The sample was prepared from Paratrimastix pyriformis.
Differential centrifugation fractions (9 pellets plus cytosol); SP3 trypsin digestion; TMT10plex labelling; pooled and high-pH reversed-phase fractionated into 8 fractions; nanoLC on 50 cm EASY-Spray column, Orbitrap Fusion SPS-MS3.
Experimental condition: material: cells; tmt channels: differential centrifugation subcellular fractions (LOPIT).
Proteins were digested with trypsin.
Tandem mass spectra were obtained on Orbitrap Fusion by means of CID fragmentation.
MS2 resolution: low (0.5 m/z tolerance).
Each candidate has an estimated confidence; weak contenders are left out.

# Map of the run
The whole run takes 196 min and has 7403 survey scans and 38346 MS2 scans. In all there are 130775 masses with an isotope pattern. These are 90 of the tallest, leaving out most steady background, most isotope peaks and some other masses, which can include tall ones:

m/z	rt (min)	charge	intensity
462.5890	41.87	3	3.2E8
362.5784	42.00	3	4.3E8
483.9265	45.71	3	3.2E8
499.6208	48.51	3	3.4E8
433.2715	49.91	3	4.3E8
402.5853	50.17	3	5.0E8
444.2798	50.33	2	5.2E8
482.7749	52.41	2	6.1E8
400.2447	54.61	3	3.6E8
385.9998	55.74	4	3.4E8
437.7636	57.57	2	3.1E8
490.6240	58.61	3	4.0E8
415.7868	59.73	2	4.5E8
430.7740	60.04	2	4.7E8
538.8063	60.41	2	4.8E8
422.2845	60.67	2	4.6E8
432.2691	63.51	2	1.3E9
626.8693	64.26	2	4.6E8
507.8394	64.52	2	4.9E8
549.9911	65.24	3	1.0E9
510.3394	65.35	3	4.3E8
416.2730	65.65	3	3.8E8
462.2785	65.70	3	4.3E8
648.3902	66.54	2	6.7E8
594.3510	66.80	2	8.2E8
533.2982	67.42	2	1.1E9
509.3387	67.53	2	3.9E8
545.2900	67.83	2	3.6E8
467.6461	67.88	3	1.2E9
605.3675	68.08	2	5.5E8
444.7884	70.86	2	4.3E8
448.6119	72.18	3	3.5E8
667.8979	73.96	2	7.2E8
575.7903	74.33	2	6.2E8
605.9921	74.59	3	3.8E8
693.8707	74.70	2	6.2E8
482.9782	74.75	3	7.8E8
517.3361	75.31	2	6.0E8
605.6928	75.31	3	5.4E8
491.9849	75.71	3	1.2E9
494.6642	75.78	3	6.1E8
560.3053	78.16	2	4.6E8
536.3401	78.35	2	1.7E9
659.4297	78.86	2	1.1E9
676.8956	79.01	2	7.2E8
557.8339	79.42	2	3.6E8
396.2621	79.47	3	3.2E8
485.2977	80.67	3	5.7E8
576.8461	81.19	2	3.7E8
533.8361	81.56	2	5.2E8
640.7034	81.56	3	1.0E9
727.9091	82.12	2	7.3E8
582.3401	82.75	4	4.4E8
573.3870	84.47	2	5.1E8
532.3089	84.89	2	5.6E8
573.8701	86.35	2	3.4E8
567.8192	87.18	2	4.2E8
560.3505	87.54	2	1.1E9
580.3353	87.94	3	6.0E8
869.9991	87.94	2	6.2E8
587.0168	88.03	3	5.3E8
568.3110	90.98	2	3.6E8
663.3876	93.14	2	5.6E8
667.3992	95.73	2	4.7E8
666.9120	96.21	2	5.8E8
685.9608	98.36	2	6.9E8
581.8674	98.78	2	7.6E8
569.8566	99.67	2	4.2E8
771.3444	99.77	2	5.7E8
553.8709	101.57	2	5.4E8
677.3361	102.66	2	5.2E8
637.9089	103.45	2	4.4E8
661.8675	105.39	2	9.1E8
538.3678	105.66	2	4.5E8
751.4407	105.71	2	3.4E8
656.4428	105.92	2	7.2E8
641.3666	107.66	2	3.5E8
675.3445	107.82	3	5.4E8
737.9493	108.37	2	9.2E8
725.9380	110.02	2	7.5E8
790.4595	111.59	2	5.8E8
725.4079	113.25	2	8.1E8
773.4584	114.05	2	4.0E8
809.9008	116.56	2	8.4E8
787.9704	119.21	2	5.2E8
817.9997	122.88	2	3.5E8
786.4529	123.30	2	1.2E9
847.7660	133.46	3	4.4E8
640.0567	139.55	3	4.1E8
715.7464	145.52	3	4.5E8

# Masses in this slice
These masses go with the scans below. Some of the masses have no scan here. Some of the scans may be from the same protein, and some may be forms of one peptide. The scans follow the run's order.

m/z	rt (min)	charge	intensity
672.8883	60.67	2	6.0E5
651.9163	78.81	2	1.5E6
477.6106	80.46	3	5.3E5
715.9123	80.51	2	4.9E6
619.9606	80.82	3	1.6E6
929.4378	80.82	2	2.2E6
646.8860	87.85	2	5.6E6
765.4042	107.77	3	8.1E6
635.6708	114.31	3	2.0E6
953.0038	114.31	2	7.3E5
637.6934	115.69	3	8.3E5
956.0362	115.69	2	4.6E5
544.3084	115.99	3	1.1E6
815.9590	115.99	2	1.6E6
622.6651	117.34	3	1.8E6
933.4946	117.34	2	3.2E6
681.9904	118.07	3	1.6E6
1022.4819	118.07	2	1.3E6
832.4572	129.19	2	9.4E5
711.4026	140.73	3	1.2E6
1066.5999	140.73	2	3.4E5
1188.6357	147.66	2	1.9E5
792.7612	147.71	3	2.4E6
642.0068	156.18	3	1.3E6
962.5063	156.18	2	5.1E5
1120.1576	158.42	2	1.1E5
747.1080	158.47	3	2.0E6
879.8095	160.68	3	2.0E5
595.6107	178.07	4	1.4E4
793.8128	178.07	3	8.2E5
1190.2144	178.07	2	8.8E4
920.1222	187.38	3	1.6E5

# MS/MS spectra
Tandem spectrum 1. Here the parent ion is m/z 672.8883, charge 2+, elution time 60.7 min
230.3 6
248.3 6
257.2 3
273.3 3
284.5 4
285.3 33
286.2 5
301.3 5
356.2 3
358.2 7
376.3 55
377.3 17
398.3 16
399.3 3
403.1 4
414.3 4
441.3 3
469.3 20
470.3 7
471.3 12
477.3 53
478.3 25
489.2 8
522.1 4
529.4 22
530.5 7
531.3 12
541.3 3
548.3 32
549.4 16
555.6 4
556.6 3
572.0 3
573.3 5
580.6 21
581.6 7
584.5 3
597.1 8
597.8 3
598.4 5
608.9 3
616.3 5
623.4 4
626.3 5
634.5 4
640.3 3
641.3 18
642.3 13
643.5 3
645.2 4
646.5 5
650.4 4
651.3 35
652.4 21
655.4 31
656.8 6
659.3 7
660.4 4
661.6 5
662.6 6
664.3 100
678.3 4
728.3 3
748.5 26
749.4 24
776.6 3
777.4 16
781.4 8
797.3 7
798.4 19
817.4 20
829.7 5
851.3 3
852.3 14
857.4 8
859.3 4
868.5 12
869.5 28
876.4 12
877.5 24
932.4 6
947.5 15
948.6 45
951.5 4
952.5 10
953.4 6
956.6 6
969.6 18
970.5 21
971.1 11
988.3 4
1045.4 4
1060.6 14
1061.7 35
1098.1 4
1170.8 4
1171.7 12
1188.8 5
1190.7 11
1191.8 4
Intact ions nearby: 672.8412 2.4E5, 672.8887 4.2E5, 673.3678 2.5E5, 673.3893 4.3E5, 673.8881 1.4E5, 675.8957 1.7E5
Rank 1: NAVIAQAEATK[TMT6plex]
Reliability: very high, 99%
Marked peaks: 376.3 (y1) | 477.3 (y2) | 548.3 (y3) | 748.5 (y5) | 876.4 (y6) | 947.5 (y7) | 1060.6 (y8) | 580.6 (y9^2) | 285.3 (b3) | 398.3 (b4) | 469.3 (b5) | 797.3 (b8) | 868.5 (b9) | 969.6 (b10) | 650.4 (b7-18) | 951.5 (b10-18) | 952.5 (b10-17) | 257.2 (a3) | 441.3 (a5) | 531.3 (y3-17 or y8^2) | 664.3 (parent-18^2) | 377.3 (y1 iso1) | 399.3 (b4 iso1) | 470.3 (b5 iso1) | 953.4 (b10-17 iso1)

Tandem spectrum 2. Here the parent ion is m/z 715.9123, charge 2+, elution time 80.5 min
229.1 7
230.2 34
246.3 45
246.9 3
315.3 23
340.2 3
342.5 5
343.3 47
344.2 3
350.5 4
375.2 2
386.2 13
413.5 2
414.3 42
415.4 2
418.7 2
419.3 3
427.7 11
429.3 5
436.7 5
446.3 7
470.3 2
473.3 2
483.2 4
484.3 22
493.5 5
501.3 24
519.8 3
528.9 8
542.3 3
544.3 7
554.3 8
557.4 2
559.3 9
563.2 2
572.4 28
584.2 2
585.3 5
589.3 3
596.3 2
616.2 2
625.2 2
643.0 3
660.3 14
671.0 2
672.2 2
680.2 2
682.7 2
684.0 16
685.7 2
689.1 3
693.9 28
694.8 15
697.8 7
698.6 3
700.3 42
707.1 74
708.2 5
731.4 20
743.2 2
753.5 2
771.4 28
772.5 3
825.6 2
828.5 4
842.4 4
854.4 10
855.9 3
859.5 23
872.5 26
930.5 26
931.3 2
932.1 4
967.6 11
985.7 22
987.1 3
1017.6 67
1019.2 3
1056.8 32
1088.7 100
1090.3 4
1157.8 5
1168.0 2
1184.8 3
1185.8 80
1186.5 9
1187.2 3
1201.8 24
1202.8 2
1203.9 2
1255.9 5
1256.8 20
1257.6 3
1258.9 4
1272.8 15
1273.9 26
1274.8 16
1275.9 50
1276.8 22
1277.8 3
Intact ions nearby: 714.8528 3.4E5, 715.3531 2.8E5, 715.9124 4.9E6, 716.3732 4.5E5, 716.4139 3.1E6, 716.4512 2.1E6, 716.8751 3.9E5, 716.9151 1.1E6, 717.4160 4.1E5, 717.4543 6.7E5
Rank 1: [TMT6plex]-LASAQATLAEAR
Reliability: very high, 99%
Marked peaks: 246.3 (y2) | 375.2 (y3) | 446.3 (y4) | 559.3 (y5) | 660.3 (y6) | 731.4 (y7) | 859.5 (y8) | 930.5 (y9) | 1017.6 (y10) | 1088.7 (y11) | 343.3 (b1) | 414.3 (b2) | 501.3 (b3) | 572.4 (b4) | 700.3 (b5) | 771.4 (b6) | 872.5 (b7) | 985.7 (b8) | 1056.8 (b9) | 1185.8 (b10) | 1256.8 (b11) | 229.1 (y2-17) | 429.3 (y4-17) | 542.3 (y5-17) | 842.4 (y8-17) | 483.2 (b3-18) | 484.3 (b3-17) | 554.3 (b4-18) | 753.5 (b6-18) | 854.4 (b7-18) | 967.6 (b8-18) | 315.3 (a1) | 386.2 (a2) | 473.3 (a3) | 544.3 (a4) | 707.1 (parent-18^2) | 415.4 (b2 iso1) | 772.5 (b6 iso1)

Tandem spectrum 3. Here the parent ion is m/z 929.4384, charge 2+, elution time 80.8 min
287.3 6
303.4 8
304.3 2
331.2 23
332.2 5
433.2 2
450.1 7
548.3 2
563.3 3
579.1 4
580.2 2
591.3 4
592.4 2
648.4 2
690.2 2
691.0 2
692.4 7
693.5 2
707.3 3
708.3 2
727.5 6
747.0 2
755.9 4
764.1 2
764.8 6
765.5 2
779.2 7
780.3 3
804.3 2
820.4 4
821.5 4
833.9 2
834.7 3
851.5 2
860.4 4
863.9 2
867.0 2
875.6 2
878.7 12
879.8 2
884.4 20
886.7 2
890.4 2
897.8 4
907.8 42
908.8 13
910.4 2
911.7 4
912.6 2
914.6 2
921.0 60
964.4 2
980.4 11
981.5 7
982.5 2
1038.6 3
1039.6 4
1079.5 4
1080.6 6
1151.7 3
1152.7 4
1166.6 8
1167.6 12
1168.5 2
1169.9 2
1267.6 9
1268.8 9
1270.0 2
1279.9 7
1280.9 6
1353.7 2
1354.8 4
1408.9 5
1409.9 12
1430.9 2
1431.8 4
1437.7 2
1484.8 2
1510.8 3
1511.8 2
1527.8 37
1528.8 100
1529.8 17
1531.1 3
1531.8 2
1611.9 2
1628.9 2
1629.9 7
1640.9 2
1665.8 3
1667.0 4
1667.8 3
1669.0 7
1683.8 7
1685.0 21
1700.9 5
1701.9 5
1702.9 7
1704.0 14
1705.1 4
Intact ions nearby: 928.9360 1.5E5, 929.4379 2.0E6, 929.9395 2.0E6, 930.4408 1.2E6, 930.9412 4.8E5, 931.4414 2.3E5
Rank 1: [TMT6plex]-TPYTSVC[Carbamidomethyl]LQEC[Carbamidomethyl]DR
Reliability: very high, 99%
Marked peaks: 450.1 (y3) | 707.3 (y5) | 820.4 (y6) | 980.4 (y7) | 1079.5 (y8) | 1166.6 (y9) | 1267.6 (y10) | 1527.8 (y12) | 331.2 (b1) | 591.3 (b3) | 692.4 (b4) | 878.7 (b6) | 1038.6 (b7) | 1151.7 (b8) | 1279.9 (b9) | 1408.9 (b10) | 1683.8 (b12) | 433.2 (y3-17) | 1665.8 (b12-18) | 303.4 (a1) | 592.4 (b3 iso1) | 693.5 (b4 iso1) | 879.8 (b6 iso1) | 981.5 (y7 iso1) | 1280.9 (b9 iso1)

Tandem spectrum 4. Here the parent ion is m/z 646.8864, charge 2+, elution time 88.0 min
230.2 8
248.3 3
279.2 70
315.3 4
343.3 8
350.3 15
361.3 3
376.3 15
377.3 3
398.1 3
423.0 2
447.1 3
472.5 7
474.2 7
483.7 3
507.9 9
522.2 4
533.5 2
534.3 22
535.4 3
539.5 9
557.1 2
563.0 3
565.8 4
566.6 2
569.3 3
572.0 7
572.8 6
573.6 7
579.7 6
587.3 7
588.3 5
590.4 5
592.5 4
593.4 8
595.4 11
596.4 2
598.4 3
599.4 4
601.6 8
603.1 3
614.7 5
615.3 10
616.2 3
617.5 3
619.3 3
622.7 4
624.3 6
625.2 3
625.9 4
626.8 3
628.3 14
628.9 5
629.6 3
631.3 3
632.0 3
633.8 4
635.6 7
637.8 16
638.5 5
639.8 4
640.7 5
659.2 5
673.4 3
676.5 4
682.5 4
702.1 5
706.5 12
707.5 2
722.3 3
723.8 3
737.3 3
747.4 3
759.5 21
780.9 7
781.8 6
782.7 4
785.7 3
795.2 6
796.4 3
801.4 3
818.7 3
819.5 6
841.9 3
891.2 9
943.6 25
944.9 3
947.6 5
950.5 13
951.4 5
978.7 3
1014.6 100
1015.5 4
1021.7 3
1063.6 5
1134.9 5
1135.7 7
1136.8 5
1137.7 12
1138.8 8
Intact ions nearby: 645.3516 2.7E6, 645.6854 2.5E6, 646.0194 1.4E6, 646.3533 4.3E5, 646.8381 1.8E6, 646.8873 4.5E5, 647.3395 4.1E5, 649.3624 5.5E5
Rank 1: [TMT6plex]-IMLGDSAK[TMT6plex]
Reliability: very high, 98%
Marked peaks: 376.3 (y1) | 534.3 (y3) | 706.5 (y5) | 819.5 (y6) | 950.5 (y7) | 343.3 (b1) | 474.2 (b2) | 587.3 (b3) | 759.5 (b5) | 569.3 (b3-18) | 315.3 (a1) | 637.8 (parent-18^2) | 377.3 (y1 iso1) | 535.4 (y3 iso1) | 707.5 (y5 iso1) | 951.4 (y7 iso1)

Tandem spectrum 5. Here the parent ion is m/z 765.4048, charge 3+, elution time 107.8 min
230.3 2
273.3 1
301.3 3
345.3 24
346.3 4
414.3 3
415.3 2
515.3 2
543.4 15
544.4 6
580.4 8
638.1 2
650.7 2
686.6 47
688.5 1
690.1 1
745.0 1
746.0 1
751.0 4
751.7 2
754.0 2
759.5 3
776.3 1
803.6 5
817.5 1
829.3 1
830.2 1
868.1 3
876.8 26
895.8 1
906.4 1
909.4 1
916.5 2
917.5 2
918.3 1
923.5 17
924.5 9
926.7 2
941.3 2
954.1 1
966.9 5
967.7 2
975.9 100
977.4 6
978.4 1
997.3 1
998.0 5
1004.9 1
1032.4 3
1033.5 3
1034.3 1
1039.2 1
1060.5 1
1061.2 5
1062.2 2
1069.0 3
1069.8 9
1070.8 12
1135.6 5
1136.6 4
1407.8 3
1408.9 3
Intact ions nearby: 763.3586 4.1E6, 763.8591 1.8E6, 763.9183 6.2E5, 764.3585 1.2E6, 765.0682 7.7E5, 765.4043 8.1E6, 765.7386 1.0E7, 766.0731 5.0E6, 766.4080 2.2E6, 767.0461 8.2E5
Rank 1: [TMT6plex]-ALEPYLSRPDFNTTDIGR
Reliability: very high, 99%
Marked peaks: 345.3 (y3) | 923.5 (y8) | 1135.6 (y10) | 876.8 (y15^2) | 941.3 (y16^2) | 301.3 (b1) | 414.3 (b2) | 543.4 (b3) | 803.6 (b5) | 580.4 (b8^2) | 686.6 (b10^2) | 975.9 (b15^2) | 1032.4 (b16^2) | 751.0 (b11-18^2) | 924.5 (y8 iso1) | 1136.6 (y10 iso1)

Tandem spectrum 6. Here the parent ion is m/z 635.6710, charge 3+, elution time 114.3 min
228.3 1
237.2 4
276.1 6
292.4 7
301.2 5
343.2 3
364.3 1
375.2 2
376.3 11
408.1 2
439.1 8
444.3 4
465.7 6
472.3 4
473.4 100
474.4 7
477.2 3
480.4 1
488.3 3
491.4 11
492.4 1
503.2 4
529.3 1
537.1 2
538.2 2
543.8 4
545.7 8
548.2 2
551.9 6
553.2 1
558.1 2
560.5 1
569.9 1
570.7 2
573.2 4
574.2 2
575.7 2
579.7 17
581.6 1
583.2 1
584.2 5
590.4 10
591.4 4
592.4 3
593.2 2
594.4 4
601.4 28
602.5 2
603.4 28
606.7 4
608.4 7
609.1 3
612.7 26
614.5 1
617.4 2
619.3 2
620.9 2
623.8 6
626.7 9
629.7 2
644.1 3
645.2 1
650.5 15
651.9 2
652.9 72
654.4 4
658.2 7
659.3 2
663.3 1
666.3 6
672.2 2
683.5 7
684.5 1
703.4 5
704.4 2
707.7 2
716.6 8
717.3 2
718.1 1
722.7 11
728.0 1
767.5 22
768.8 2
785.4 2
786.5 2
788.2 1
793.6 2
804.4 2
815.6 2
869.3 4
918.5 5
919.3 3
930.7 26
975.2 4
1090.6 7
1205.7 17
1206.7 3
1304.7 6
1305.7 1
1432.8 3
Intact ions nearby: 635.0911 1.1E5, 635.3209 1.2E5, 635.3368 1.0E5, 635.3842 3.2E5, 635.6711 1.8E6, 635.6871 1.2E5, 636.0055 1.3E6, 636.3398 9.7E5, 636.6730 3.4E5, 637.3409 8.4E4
Rank 1: [TMT6plex]-YFNIYC[Carbamidomethyl]DVQPK[TMT6plex]
Reliability: very high, 99%
Marked peaks: 376.3 (y1) | 473.4 (y2) | 237.2 (y2^2) | 601.4 (y3) | 301.2 (y3^2) | 815.6 (y5) | 488.3 (y6^2) | 626.7 (y8^2) | 654.4 (b3) | 767.5 (b4) | 930.7 (b5) | 1090.6 (b6) | 545.7 (b6^2) | 1205.7 (b7) | 603.4 (b7^2) | 1304.7 (b8) | 652.9 (b8^2) | 1432.8 (b9) | 716.6 (b9^2) | 594.4 (b7-18^2) | 474.4 (y2 iso1) | 602.5 (y3 iso1) | 1206.7 (b7 iso1) | 1305.7 (b8 iso1)

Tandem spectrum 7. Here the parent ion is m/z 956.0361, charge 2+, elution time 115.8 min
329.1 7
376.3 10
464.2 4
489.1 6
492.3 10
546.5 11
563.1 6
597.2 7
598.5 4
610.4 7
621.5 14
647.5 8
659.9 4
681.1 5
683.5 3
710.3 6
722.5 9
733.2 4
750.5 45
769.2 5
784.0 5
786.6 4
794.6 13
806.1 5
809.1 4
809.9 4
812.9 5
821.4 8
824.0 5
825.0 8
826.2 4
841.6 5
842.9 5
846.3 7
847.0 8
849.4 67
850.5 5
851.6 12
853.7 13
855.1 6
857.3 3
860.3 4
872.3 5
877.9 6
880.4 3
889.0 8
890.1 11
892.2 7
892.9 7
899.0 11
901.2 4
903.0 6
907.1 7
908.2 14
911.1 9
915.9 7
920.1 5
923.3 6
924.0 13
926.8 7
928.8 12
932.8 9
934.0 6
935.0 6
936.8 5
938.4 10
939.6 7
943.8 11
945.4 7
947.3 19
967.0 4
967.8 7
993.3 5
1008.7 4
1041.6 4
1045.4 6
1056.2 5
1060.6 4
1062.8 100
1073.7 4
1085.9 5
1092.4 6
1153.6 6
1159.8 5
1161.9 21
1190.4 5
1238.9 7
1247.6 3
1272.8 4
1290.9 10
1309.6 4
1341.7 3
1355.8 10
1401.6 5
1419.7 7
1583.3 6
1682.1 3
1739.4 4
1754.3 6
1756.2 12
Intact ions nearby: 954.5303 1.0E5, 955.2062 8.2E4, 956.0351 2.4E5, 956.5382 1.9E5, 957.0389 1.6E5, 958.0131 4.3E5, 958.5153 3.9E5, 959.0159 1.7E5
Rank 1: [TMT6plex]-VYEEVPNGFTGLK[TMT6plex]
Reliability: very high, 99%
Marked peaks: 376.3 (y1) | 546.5 (y3) | 647.5 (y4) | 794.6 (y5) | 851.6 (y6) | 1062.8 (y8) | 1161.9 (y9) | 1290.9 (y10) | 1419.7 (y11) | 492.3 (b2) | 621.5 (b3) | 750.5 (b4) | 849.4 (b5) | 1060.6 (b7) | 1272.8 (y10-18) | 928.8 (b6-18) | 1247.6 (b9-17) | 722.5 (a4) | 821.4 (a5) | 947.3 (parent-18^2) | 850.5 (b5 iso1)

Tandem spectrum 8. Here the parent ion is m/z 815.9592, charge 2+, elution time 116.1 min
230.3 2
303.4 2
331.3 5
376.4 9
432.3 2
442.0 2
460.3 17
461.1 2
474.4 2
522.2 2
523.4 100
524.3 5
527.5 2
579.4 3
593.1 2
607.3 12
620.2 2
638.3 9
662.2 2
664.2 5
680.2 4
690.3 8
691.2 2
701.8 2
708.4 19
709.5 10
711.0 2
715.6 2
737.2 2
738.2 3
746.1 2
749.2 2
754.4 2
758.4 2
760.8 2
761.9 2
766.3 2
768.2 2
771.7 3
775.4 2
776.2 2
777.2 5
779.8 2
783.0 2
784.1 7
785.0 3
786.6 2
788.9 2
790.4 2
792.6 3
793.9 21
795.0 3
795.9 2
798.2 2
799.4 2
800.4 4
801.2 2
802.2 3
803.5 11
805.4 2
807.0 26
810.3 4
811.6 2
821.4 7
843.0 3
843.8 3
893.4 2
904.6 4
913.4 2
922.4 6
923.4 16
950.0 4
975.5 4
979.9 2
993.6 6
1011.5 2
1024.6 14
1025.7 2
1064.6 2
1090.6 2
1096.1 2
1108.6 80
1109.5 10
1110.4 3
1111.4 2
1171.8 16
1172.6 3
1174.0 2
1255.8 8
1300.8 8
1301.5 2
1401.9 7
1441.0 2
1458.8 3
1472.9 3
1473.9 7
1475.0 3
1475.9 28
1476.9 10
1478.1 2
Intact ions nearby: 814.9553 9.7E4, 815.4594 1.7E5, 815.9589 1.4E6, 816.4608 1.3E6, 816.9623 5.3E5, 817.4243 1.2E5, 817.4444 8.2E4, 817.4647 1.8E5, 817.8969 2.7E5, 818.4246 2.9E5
Rank 1: [TMT6plex]-TEFTITADFK[TMT6plex]
Reliability: very high, 99%
Marked peaks: 376.4 (y1) | 523.4 (y2) | 638.3 (y3) | 923.4 (y6) | 1024.6 (y7) | 1171.8 (y8) | 1300.8 (y9) | 331.3 (b1) | 460.3 (b2) | 607.3 (b3) | 708.4 (b4) | 821.4 (b5) | 922.4 (b6) | 993.6 (b7) | 1108.6 (b8) | 1255.8 (b9) | 792.6 (y5-18) | 690.3 (b4-18) | 803.5 (b5-18) | 904.6 (b6-18) | 975.5 (b7-18) | 1090.6 (b8-18) | 432.3 (a2) | 579.4 (a3) | 807.0 (parent-18^2) | 461.1 (b2 iso1) | 524.3 (y2 iso1) | 691.2 (b4-18 iso1) | 1025.7 (y7 iso1) | 1109.5 (b8 iso1) | 1172.6 (y8 iso1)

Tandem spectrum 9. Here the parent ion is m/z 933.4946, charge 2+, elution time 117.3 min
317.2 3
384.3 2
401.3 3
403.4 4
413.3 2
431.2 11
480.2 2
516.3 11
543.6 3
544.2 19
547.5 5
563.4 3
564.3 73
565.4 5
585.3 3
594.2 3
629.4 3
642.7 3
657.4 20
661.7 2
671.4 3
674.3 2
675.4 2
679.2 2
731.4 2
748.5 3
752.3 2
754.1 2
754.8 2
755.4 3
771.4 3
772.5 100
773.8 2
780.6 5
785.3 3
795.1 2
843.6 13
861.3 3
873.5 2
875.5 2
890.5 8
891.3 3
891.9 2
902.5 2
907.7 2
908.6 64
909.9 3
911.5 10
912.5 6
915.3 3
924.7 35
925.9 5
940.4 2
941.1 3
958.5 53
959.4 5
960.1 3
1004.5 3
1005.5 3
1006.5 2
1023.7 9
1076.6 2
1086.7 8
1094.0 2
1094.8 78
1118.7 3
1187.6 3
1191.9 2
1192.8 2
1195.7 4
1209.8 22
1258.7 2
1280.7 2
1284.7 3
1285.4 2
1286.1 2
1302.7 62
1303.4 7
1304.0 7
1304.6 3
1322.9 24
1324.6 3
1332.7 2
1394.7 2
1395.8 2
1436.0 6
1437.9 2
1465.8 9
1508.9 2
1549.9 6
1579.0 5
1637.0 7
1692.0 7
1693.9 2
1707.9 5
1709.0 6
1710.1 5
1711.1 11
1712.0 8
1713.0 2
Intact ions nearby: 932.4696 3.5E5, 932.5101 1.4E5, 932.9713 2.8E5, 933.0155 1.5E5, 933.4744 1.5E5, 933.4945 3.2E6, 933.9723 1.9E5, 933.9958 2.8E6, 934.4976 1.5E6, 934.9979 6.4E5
Rank 1: [TMT6plex]-SNLLDADQTDYLIR
Reliability: very high, 99%
Marked peaks: 401.3 (y3) | 564.3 (y4) | 780.6 (y6) | 908.6 (y7) | 1023.7 (y8) | 1094.8 (y9) | 1209.8 (y10) | 1322.9 (y11) | 1436.0 (y12) | 1549.9 (y13) | 317.2 (b1) | 431.2 (b2) | 544.2 (b3) | 657.4 (b4) | 772.5 (b5) | 843.6 (b6) | 958.5 (b7) | 1086.7 (b8) | 1187.6 (b9) | 1302.7 (b10) | 1465.8 (b11) | 1579.0 (b12) | 1692.0 (b13) | 547.5 (y4-17) | 890.5 (y7-18) | 1076.6 (y9-18) | 413.3 (b2-18) | 755.4 (b5-17) | 1284.7 (b10-18) | 403.4 (a2) | 516.3 (a3) | 629.4 (a4) | 924.7 (parent-18^2) | 565.4 (y4 iso1) | 891.3 (y7-18 iso1) | 959.4 (b7 iso1)

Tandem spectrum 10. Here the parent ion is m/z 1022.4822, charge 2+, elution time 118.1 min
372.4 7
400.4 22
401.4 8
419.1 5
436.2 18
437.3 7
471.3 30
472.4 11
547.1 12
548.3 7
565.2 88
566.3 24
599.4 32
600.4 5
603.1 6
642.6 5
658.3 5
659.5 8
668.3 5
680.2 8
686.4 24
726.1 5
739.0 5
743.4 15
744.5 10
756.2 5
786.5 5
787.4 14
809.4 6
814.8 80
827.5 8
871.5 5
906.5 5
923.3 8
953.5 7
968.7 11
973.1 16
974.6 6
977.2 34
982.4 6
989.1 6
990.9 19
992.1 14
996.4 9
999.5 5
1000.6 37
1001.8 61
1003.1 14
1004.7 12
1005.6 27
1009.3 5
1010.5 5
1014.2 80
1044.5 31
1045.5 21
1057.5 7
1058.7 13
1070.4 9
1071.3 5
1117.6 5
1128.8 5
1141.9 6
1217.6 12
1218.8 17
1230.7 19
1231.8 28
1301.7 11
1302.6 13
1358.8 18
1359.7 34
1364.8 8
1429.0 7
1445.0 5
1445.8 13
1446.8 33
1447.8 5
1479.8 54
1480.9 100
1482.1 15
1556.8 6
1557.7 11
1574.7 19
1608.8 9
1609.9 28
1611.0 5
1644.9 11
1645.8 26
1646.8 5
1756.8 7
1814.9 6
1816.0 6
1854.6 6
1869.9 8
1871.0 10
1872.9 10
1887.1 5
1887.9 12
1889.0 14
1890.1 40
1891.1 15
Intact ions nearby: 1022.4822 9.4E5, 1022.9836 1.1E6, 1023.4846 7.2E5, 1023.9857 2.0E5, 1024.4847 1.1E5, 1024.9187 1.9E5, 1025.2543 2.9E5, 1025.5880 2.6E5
Rank 1: [TMT6plex]-GLAQSGAWGC[Carbamidomethyl]FDEFNR
Reliability: very high, 99%
Marked peaks: 436.2 (y3) | 565.2 (y4) | 680.2 (y5) | 827.5 (y6) | 1044.5 (y8) | 1230.7 (y9) | 1301.7 (y10) | 1358.8 (y11) | 1445.8 (y12) | 787.4 (y13^2) | 1644.9 (y14) | 400.4 (b2) | 471.3 (b3) | 599.4 (b4) | 686.4 (b5) | 743.4 (b6) | 814.8 (b7) | 1000.6 (b8) | 1057.5 (b9) | 1217.6 (b10) | 1364.8 (b11) | 1479.8 (b12) | 1608.8 (b13) | 1869.9 (b15) | 809.4 (y6-18) | 1556.8 (y13-17) | 668.3 (b5-18) | 372.4 (a2) | 658.3 (a5) | 786.5 (a7) | 401.4 (b2 iso1) | 437.3 (y3 iso1) | 472.4 (b3 iso1) | 566.3 (y4 iso1) | 600.4 (b4 iso1) | 744.5 (b6 iso1) | 1045.5 (y8 iso1) | 1871.0 (b15 iso1)

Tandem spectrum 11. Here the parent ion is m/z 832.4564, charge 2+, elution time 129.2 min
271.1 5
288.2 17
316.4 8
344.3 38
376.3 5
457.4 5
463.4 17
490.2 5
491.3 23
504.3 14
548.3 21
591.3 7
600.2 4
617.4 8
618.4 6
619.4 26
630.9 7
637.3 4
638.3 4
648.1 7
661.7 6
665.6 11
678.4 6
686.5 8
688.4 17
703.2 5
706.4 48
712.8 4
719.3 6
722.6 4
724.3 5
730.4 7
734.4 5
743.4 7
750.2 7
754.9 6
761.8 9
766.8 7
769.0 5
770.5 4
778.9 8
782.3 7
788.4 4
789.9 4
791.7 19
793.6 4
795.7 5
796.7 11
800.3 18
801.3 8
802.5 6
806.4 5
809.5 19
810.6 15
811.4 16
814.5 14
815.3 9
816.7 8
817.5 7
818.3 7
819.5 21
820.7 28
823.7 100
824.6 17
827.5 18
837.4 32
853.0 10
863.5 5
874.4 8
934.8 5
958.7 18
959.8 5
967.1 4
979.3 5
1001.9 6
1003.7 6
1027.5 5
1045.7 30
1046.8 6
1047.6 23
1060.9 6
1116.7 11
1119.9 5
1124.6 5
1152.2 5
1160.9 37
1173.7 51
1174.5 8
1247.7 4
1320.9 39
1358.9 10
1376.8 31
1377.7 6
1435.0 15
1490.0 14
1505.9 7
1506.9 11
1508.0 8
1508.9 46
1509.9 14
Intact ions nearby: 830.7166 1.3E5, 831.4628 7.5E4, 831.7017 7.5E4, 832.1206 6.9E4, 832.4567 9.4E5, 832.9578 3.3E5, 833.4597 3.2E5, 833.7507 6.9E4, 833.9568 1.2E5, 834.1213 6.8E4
Rank 1: [TMT6plex]-NFGASMPLISELR
Reliability: very high, 99%
Marked peaks: 288.2 (y2) | 504.3 (y4) | 617.4 (y5) | 827.5 (y7) | 958.7 (y8) | 1045.7 (y9) | 1116.7 (y10) | 1173.7 (y11) | 1320.9 (y12) | 344.3 (b1) | 491.3 (b2) | 548.3 (b3) | 619.4 (b4) | 706.4 (b5) | 837.4 (b6) | 1047.6 (b8) | 1160.9 (b9) | 1247.7 (b10) | 1376.8 (b11) | 271.1 (y2-17) | 688.4 (b5-18) | 819.5 (b6-18) | 316.4 (a1) | 463.4 (a2) | 678.4 (a5) | 809.5 (y7-18 or a6) | 823.7 (parent-18^2) | 959.8 (y8 iso1) | 1046.8 (y9 iso1) | 1377.7 (b11 iso1)

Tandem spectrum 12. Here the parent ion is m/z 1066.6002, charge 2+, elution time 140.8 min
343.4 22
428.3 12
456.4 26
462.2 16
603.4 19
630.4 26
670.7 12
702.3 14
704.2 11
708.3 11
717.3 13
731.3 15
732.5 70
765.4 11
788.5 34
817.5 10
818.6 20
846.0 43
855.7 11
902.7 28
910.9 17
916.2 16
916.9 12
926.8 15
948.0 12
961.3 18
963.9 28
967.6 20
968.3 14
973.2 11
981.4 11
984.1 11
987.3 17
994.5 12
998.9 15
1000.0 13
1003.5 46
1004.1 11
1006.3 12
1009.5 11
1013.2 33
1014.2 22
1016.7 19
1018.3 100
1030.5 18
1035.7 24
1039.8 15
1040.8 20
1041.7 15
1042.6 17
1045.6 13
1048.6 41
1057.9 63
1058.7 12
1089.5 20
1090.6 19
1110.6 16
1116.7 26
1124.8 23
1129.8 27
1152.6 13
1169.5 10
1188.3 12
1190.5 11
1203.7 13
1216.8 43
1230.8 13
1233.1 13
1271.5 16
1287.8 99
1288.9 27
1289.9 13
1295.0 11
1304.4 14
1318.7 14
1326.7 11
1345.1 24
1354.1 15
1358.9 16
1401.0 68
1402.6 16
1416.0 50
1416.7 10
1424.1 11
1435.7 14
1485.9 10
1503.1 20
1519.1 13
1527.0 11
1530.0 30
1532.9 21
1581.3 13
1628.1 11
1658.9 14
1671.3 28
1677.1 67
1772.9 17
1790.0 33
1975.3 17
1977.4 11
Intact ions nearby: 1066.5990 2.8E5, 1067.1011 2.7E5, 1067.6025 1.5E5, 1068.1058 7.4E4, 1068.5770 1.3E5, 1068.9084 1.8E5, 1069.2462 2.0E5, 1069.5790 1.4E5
Rank 1: [TMT6plex]-LIFEIGNLSQASPATVSR
Reliability: very high, 99%
Marked peaks: 462.2 (y4) | 630.4 (y6) | 717.3 (y7) | 788.5 (y8) | 1003.5 (y10) | 1116.7 (y11) | 1230.8 (y12) | 1287.8 (y13) | 1401.0 (y14) | 1530.0 (y15) | 1677.1 (y16) | 1790.0 (y17) | 343.4 (b1) | 456.4 (b2) | 603.4 (b3) | 732.5 (b4) | 902.7 (b6) | 1016.7 (b7) | 1129.8 (b8) | 1216.8 (b9) | 1345.1 (b10) | 1416.0 (b11) | 1503.1 (b12) | 1658.9 (y16-18) | 1485.9 (b12-17) | 817.5 (a5) | 1057.9 (parent-18^2) | 1288.9 (y13 iso1)

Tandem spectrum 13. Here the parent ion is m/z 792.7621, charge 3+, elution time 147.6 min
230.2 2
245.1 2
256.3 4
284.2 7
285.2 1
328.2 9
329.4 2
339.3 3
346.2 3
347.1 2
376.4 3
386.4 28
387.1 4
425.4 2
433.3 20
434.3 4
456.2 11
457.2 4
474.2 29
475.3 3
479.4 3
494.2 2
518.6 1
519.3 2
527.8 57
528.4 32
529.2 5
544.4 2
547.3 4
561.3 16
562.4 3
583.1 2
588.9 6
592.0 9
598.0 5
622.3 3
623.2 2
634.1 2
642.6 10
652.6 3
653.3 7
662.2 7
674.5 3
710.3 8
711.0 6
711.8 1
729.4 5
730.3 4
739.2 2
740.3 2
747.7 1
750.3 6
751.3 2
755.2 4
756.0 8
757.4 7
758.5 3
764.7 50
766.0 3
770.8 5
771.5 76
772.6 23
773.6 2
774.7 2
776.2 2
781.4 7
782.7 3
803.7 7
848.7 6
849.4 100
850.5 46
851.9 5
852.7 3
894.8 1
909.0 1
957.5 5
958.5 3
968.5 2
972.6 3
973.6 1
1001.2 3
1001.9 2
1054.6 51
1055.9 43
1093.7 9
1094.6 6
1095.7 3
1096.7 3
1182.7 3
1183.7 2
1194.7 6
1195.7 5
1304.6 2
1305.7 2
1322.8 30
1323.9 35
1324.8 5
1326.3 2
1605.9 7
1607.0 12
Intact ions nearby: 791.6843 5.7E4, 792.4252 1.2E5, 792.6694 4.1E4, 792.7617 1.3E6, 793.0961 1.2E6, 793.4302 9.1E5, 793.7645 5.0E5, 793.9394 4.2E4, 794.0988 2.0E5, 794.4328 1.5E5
Rank 1: [TMT6plex]-EDEFVPFTQPWPLQGK[TMT6plex]
Reliability: very high, 99%
Marked peaks: 376.4 (y1) | 433.3 (y2) | 561.3 (y3) | 674.5 (y4) | 771.5 (y5) | 386.4 (y5^2) | 957.5 (y6) | 479.4 (y6^2) | 1054.6 (y7) | 527.8 (y7^2) | 1182.7 (y8) | 592.0 (y8^2) | 642.6 (y9^2) | 764.7 (y11^2) | 474.2 (b2) | 750.3 (b4) | 849.4 (b5) | 1093.7 (b7) | 1194.7 (b8) | 1322.8 (b9) | 1605.9 (b11) | 972.6 (b14^2) | 544.4 (y3-17) | 456.2 (b2-18) | 588.9 (b8-18^2) | 1304.6 (b9-18) | 434.3 (y2 iso1) | 457.2 (b2-18 iso1) | 475.3 (b2 iso1) | 562.4 (y3 iso1) | 751.3 (b4 iso1) | 772.6 (y5 iso1) | 850.5 (b5 iso1) | 958.5 (y6 iso1) | 1094.6 (b7 iso1) | 1183.7 (y8 iso1) | 1195.7 (b8 iso1) | 1305.7 (b9-18 iso1)

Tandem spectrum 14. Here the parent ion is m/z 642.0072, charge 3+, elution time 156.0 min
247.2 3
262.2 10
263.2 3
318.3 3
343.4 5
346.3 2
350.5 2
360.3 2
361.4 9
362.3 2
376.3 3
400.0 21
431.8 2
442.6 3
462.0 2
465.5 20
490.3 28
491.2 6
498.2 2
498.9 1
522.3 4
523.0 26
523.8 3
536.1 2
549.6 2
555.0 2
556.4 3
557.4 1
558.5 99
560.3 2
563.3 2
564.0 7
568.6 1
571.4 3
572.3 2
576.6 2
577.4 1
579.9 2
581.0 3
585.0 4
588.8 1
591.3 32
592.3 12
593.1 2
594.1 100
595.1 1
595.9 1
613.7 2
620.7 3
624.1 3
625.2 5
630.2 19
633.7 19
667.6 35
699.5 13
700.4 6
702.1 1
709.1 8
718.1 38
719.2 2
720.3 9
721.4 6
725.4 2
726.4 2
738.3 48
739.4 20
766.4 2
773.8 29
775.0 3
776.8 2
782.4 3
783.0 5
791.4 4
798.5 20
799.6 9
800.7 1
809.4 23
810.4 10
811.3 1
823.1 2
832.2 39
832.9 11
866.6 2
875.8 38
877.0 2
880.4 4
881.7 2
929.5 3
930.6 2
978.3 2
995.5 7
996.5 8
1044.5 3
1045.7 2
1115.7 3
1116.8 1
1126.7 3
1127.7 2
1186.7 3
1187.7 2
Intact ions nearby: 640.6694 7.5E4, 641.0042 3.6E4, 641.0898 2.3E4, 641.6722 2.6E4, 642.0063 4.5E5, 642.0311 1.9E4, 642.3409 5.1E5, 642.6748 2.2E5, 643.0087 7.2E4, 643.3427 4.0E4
Rank 1: [TMT6plex]-LVEQVMDAAFTEVSR
Reliability: very high, 99%
Marked peaks: 262.2 (y2) | 361.4 (y3) | 490.3 (y4) | 591.3 (y5) | 738.3 (y6) | 809.4 (y7) | 880.4 (y8) | 995.5 (y9) | 1126.7 (y10) | 564.0 (y10^2) | 343.4 (b1) | 571.4 (b3) | 699.5 (b4) | 798.5 (b5) | 400.0 (b5^2) | 929.5 (b6) | 465.5 (b6^2) | 523.0 (b7^2) | 1115.7 (b8) | 558.5 (b8^2) | 1186.7 (b9) | 594.1 (b9^2) | 667.6 (b10^2) | 718.1 (b11^2) | 832.2 (b13^2) | 875.8 (b14^2) | 362.3 (y3 iso1) | 491.2 (y4 iso1) | 572.3 (b3 iso1) | 592.3 (y5 iso1) | 700.4 (b4 iso1) | 739.4 (y6 iso1) | 799.6 (b5 iso1) | 810.4 (y7 iso1) | 930.6 (b6 iso1) | 1116.8 (b8 iso1) | 1127.7 (y10 iso1) | 1187.7 (b9 iso1)

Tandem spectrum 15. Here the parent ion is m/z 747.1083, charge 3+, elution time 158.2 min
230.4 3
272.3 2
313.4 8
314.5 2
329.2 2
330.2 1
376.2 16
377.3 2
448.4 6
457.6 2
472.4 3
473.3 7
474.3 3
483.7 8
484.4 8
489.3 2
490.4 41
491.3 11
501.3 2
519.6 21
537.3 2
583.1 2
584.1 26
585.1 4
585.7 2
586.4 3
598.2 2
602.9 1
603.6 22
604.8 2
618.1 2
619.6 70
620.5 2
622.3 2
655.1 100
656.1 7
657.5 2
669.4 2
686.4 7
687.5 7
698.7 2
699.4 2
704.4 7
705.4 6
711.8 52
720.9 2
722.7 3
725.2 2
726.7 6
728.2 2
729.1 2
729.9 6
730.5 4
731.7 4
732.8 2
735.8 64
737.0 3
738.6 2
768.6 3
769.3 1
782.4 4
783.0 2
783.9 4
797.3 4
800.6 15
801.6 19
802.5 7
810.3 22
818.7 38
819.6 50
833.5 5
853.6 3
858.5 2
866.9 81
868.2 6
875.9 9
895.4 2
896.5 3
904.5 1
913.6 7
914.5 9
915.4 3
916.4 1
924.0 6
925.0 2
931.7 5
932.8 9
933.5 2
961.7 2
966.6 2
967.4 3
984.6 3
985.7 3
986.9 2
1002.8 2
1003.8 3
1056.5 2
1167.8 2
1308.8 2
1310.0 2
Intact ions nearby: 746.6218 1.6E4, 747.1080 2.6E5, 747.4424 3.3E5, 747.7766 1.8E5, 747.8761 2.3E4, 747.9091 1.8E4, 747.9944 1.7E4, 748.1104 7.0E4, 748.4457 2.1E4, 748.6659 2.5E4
Rank 1: [TMT6plex]-AAEPAIIAAEAALNTLNK[TMT6plex]
Reliability: very high, 99%
Marked peaks: 376.2 (y1) | 490.4 (y2) | 603.6 (y3) | 704.4 (y4) | 818.7 (y5) | 931.7 (y6) | 1002.8 (y7) | 501.3 (b3) | 669.4 (b5) | 519.6 (b9^2) | 584.1 (b10^2) | 619.6 (b11^2) | 655.1 (b12^2) | 711.8 (b13^2) | 768.6 (b14^2) | 875.9 (b16^2) | 932.8 (b17^2) | 472.4 (y2-18) | 800.6 (y5-18) | 801.6 (y5-17) | 914.5 (y6-17) | 985.7 (y7-17) | 810.3 (b15-18^2) | 866.9 (b16-18^2) | 377.3 (y1 iso1) | 491.3 (y2 iso1) | 802.5 (y5-17 iso1) | 915.4 (y6-17 iso1)

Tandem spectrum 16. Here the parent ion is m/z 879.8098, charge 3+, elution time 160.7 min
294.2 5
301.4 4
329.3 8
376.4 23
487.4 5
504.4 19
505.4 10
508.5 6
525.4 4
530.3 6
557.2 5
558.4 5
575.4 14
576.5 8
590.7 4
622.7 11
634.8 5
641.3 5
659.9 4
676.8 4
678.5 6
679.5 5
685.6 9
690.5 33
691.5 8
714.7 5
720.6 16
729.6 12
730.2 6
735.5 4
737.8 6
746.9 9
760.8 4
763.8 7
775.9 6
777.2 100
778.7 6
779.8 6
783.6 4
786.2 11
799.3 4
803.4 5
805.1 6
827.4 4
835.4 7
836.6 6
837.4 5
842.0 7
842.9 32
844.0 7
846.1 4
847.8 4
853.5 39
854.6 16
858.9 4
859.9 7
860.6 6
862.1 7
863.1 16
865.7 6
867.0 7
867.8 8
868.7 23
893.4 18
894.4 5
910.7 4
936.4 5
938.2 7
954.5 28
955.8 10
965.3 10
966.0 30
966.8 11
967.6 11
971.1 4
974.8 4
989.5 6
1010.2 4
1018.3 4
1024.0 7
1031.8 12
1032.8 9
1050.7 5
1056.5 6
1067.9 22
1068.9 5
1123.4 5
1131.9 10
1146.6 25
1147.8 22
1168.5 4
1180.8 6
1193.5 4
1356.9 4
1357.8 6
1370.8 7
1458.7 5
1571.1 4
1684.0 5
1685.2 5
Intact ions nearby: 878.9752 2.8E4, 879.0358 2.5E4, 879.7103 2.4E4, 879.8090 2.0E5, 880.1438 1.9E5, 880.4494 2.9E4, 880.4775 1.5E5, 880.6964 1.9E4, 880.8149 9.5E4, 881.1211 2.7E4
Rank 1: [TMT6plex]-VPM[Oxidation]TEDLDPLTLLTYDAQK[TMT6plex]
Reliability: very high, 99%
Marked peaks: 376.4 (y1) | 504.4 (y2) | 575.4 (y3) | 690.5 (y4) | 853.5 (y5) | 954.5 (y6) | 1180.8 (y8) | 746.9 (y11^2) | 860.6 (y13^2) | 329.3 (b1) | 803.4 (b5) | 1146.6 (b8) | 622.7 (b9^2) | 1356.9 (b10) | 729.6 (b11^2) | 1571.1 (b12) | 786.2 (b12^2) | 1684.0 (b13) | 842.9 (b13^2) | 893.4 (b14^2) | 1131.9 (b18^2) | 487.4 (y2-17) | 720.6 (b11-18^2) | 777.2 (b12-18^2) | 301.4 (a1) | 1031.8 (b16^2 or b7) | 1067.9 (b17^2 or y7) | 691.5 (y4 iso1) | 854.6 (y5 iso1) | 1147.8 (b8 iso1) | 1685.2 (b13 iso1)

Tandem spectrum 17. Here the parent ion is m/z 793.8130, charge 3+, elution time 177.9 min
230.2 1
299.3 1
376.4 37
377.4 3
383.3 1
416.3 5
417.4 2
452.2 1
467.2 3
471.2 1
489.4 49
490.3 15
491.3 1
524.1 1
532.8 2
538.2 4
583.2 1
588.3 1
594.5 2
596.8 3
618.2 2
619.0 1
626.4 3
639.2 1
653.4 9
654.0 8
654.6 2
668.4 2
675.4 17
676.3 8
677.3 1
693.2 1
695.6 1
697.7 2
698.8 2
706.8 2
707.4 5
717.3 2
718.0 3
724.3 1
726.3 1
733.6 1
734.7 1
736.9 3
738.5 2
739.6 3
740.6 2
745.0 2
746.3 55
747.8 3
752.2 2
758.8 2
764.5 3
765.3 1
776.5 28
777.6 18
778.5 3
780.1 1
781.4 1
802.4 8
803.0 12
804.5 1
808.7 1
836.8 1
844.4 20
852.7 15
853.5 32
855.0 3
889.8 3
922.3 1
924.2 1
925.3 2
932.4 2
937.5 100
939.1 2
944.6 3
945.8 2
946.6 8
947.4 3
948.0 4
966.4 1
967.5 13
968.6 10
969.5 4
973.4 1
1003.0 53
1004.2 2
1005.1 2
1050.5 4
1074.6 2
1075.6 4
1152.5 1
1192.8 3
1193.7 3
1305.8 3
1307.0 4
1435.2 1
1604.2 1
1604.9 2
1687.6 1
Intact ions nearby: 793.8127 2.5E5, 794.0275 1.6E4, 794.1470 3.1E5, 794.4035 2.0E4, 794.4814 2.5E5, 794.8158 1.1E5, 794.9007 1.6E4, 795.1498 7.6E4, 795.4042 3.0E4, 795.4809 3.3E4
Rank 1: [TMT6plex]-WPLIIDPQLQGITWIK[TMT6plex]
Reliability: very high, 99%
Marked peaks: 376.4 (y1) | 489.4 (y2) | 675.4 (y3) | 776.5 (y4) | 946.6 (y6) | 764.5 (y11^2) | 416.3 (b1) | 626.4 (b3) | 739.6 (b4) | 852.7 (b5) | 967.5 (b6) | 1192.8 (b8) | 1305.8 (b9) | 653.4 (b9^2) | 746.3 (b11^2) | 802.4 (b12^2) | 1003.0 (b15^2) | 736.9 (b11-18^2) | 937.5 (b14-18^2) | 844.4 (b13-18^2 or b13-17^2) | 377.4 (y1 iso1) | 417.4 (b1 iso1) | 490.3 (y2 iso1) | 676.3 (y3 iso1) | 740.6 (b4 iso1) | 777.6 (y4 iso1) | 947.4 (y6 iso1)

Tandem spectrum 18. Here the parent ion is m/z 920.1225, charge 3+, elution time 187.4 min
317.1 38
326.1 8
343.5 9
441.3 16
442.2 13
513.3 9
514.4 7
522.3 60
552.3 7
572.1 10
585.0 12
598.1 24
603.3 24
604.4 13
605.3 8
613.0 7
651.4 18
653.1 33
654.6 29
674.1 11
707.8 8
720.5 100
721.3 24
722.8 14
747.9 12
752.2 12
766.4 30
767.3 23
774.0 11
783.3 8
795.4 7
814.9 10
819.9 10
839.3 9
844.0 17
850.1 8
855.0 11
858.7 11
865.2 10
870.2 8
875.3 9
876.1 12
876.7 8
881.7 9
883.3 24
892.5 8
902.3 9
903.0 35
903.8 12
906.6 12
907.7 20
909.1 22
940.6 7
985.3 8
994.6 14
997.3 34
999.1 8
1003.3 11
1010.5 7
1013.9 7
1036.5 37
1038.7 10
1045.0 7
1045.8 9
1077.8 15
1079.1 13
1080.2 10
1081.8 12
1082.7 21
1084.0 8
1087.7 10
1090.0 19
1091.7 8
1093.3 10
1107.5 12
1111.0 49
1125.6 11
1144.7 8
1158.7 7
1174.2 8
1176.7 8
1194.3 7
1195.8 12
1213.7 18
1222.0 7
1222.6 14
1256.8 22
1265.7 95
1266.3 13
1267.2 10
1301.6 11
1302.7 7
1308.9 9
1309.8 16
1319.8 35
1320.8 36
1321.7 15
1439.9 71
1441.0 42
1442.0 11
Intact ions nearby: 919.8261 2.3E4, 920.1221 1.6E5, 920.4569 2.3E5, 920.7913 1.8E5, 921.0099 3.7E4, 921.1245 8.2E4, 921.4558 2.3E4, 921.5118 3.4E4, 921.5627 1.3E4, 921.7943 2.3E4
Rank 1: [TMT6plex]-LVYFVDDLNMPEVDIYGTQSPN
Reliability: very high, 99%
Marked peaks: 317.1 (y3) | 603.3 (y6) | 766.4 (y7) | 994.6 (y9) | 1222.6 (y11) | 1319.8 (y12) | 343.5 (b1) | 1308.9 (b9) | 1439.9 (b10) | 720.5 (b10^2) | 883.3 (b13^2) | 940.6 (b14^2) | 997.3 (b15^2) | 1222.0 (b19^2) | 1176.7 (b8-18) | 1320.8 (y12 iso1) | 1441.0 (b10 iso1)

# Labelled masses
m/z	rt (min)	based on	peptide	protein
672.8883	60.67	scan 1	NAVIAQAEATK[TMT6plex]	Dynein heavy chain 17 (A0ABQ8UEL3)
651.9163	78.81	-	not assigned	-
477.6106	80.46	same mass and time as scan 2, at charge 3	[TMT6plex]-LASAQATLAEAR	Dynein heavy chain 17 (A0ABQ8UEL3)
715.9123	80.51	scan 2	[TMT6plex]-LASAQATLAEAR	Dynein heavy chain 17 (A0ABQ8UEL3)
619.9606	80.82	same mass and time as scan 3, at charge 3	[TMT6plex]-TPYTSVC[Carbamidomethyl]LQEC[Carbamidomethyl]DR	Dynein heavy chain 17 (A0ABQ8UEL3)
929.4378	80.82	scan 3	[TMT6plex]-TPYTSVC[Carbamidomethyl]LQEC[Carbamidomethyl]DR	Dynein heavy chain 17 (A0ABQ8UEL3)
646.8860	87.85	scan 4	[TMT6plex]-IMLGDSAK[TMT6plex]	Dynein heavy chain 17 (A0ABQ8UEL3)
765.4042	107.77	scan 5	[TMT6plex]-ALEPYLSRPDFNTTDIGR	Dynein heavy chain 17 (A0ABQ8UEL3)
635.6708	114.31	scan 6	[TMT6plex]-YFNIYC[Carbamidomethyl]DVQPK[TMT6plex]	Dynein heavy chain 17 (A0ABQ8UEL3)
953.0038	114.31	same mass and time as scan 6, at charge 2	[TMT6plex]-YFNIYC[Carbamidomethyl]DVQPK[TMT6plex]	Dynein heavy chain 17 (A0ABQ8UEL3)
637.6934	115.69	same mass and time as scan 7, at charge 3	[TMT6plex]-VYEEVPNGFTGLK[TMT6plex]	Dynein heavy chain 17 (A0ABQ8UEL3)
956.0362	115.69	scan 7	[TMT6plex]-VYEEVPNGFTGLK[TMT6plex]	Dynein heavy chain 17 (A0ABQ8UEL3)
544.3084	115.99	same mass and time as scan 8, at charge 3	[TMT6plex]-TEFTITADFK[TMT6plex]	Dynein heavy chain 17 (A0ABQ8UEL3)
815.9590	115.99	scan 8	[TMT6plex]-TEFTITADFK[TMT6plex]	Dynein heavy chain 17 (A0ABQ8UEL3)
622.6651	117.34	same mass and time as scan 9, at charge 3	[TMT6plex]-SNLLDADQTDYLIR	Dynein heavy chain 17 (A0ABQ8UEL3)
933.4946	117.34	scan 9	[TMT6plex]-SNLLDADQTDYLIR	Dynein heavy chain 17 (A0ABQ8UEL3)
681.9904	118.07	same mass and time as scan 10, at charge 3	[TMT6plex]-GLAQSGAWGC[Carbamidomethyl]FDEFNR	Dynein heavy chain 17 (A0ABQ8UEL3)
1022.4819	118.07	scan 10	[TMT6plex]-GLAQSGAWGC[Carbamidomethyl]FDEFNR	Dynein heavy chain 17 (A0ABQ8UEL3)
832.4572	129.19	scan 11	[TMT6plex]-NFGASMPLISELR	Dynein heavy chain 17 (A0ABQ8UEL3)
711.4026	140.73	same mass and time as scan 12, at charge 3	[TMT6plex]-LIFEIGNLSQASPATVSR	Dynein heavy chain 17 (A0ABQ8UEL3)
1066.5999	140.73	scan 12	[TMT6plex]-LIFEIGNLSQASPATVSR	Dynein heavy chain 17 (A0ABQ8UEL3)
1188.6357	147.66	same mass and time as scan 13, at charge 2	[TMT6plex]-EDEFVPFTQPWPLQGK[TMT6plex]	Dynein heavy chain 17 (A0ABQ8UEL3)
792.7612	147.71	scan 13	[TMT6plex]-EDEFVPFTQPWPLQGK[TMT6plex]	Dynein heavy chain 17 (A0ABQ8UEL3)
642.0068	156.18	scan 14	[TMT6plex]-LVEQVMDAAFTEVSR	Dynein heavy chain 17 (A0ABQ8UEL3)
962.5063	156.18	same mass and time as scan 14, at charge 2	[TMT6plex]-LVEQVMDAAFTEVSR	Dynein heavy chain 17 (A0ABQ8UEL3)
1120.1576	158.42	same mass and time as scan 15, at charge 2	[TMT6plex]-AAEPAIIAAEAALNTLNK[TMT6plex]	Dynein heavy chain 17 (A0ABQ8UEL3)
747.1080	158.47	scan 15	[TMT6plex]-AAEPAIIAAEAALNTLNK[TMT6plex]	Dynein heavy chain 17 (A0ABQ8UEL3)
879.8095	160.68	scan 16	[TMT6plex]-VPM[Oxidation]TEDLDPLTLLTYDAQK[TMT6plex]	Dynein heavy chain 17 (A0ABQ8UEL3)
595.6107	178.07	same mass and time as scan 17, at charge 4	[TMT6plex]-WPLIIDPQLQGITWIK[TMT6plex]	Dynein heavy chain 17 (A0ABQ8UEL3)
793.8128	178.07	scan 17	[TMT6plex]-WPLIIDPQLQGITWIK[TMT6plex]	Dynein heavy chain 17 (A0ABQ8UEL3)
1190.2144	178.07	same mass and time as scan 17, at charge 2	[TMT6plex]-WPLIIDPQLQGITWIK[TMT6plex]	Dynein heavy chain 17 (A0ABQ8UEL3)
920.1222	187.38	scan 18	[TMT6plex]-LVYFVDDLNMPEVDIYGTQSPN	Dynein heavy chain 17 (A0ABQ8UEL3)

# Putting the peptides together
- Scans 1, 2, 3, 4, 5, 6, 7, 8, 9, 10, 11, 12, 13, 14, 15, 16, 17 and 18: 18 peptides of Dynein heavy chain 17 (PAPYR_7802, A0ABQ8UEL3). These scans cover residues 1526-1538, 1556-1565, 1853-1868, 2040-2055, 2476-2493, 2746-2767, 2916-2930, 2951-2963, 3379-3396, 3467-3484, 3502-3512, 3516-3527, 3559-3569, 3641-3659, 3686-3701, 3762-3769, 3976-3989 and 4599-4611 of its 4837 residues.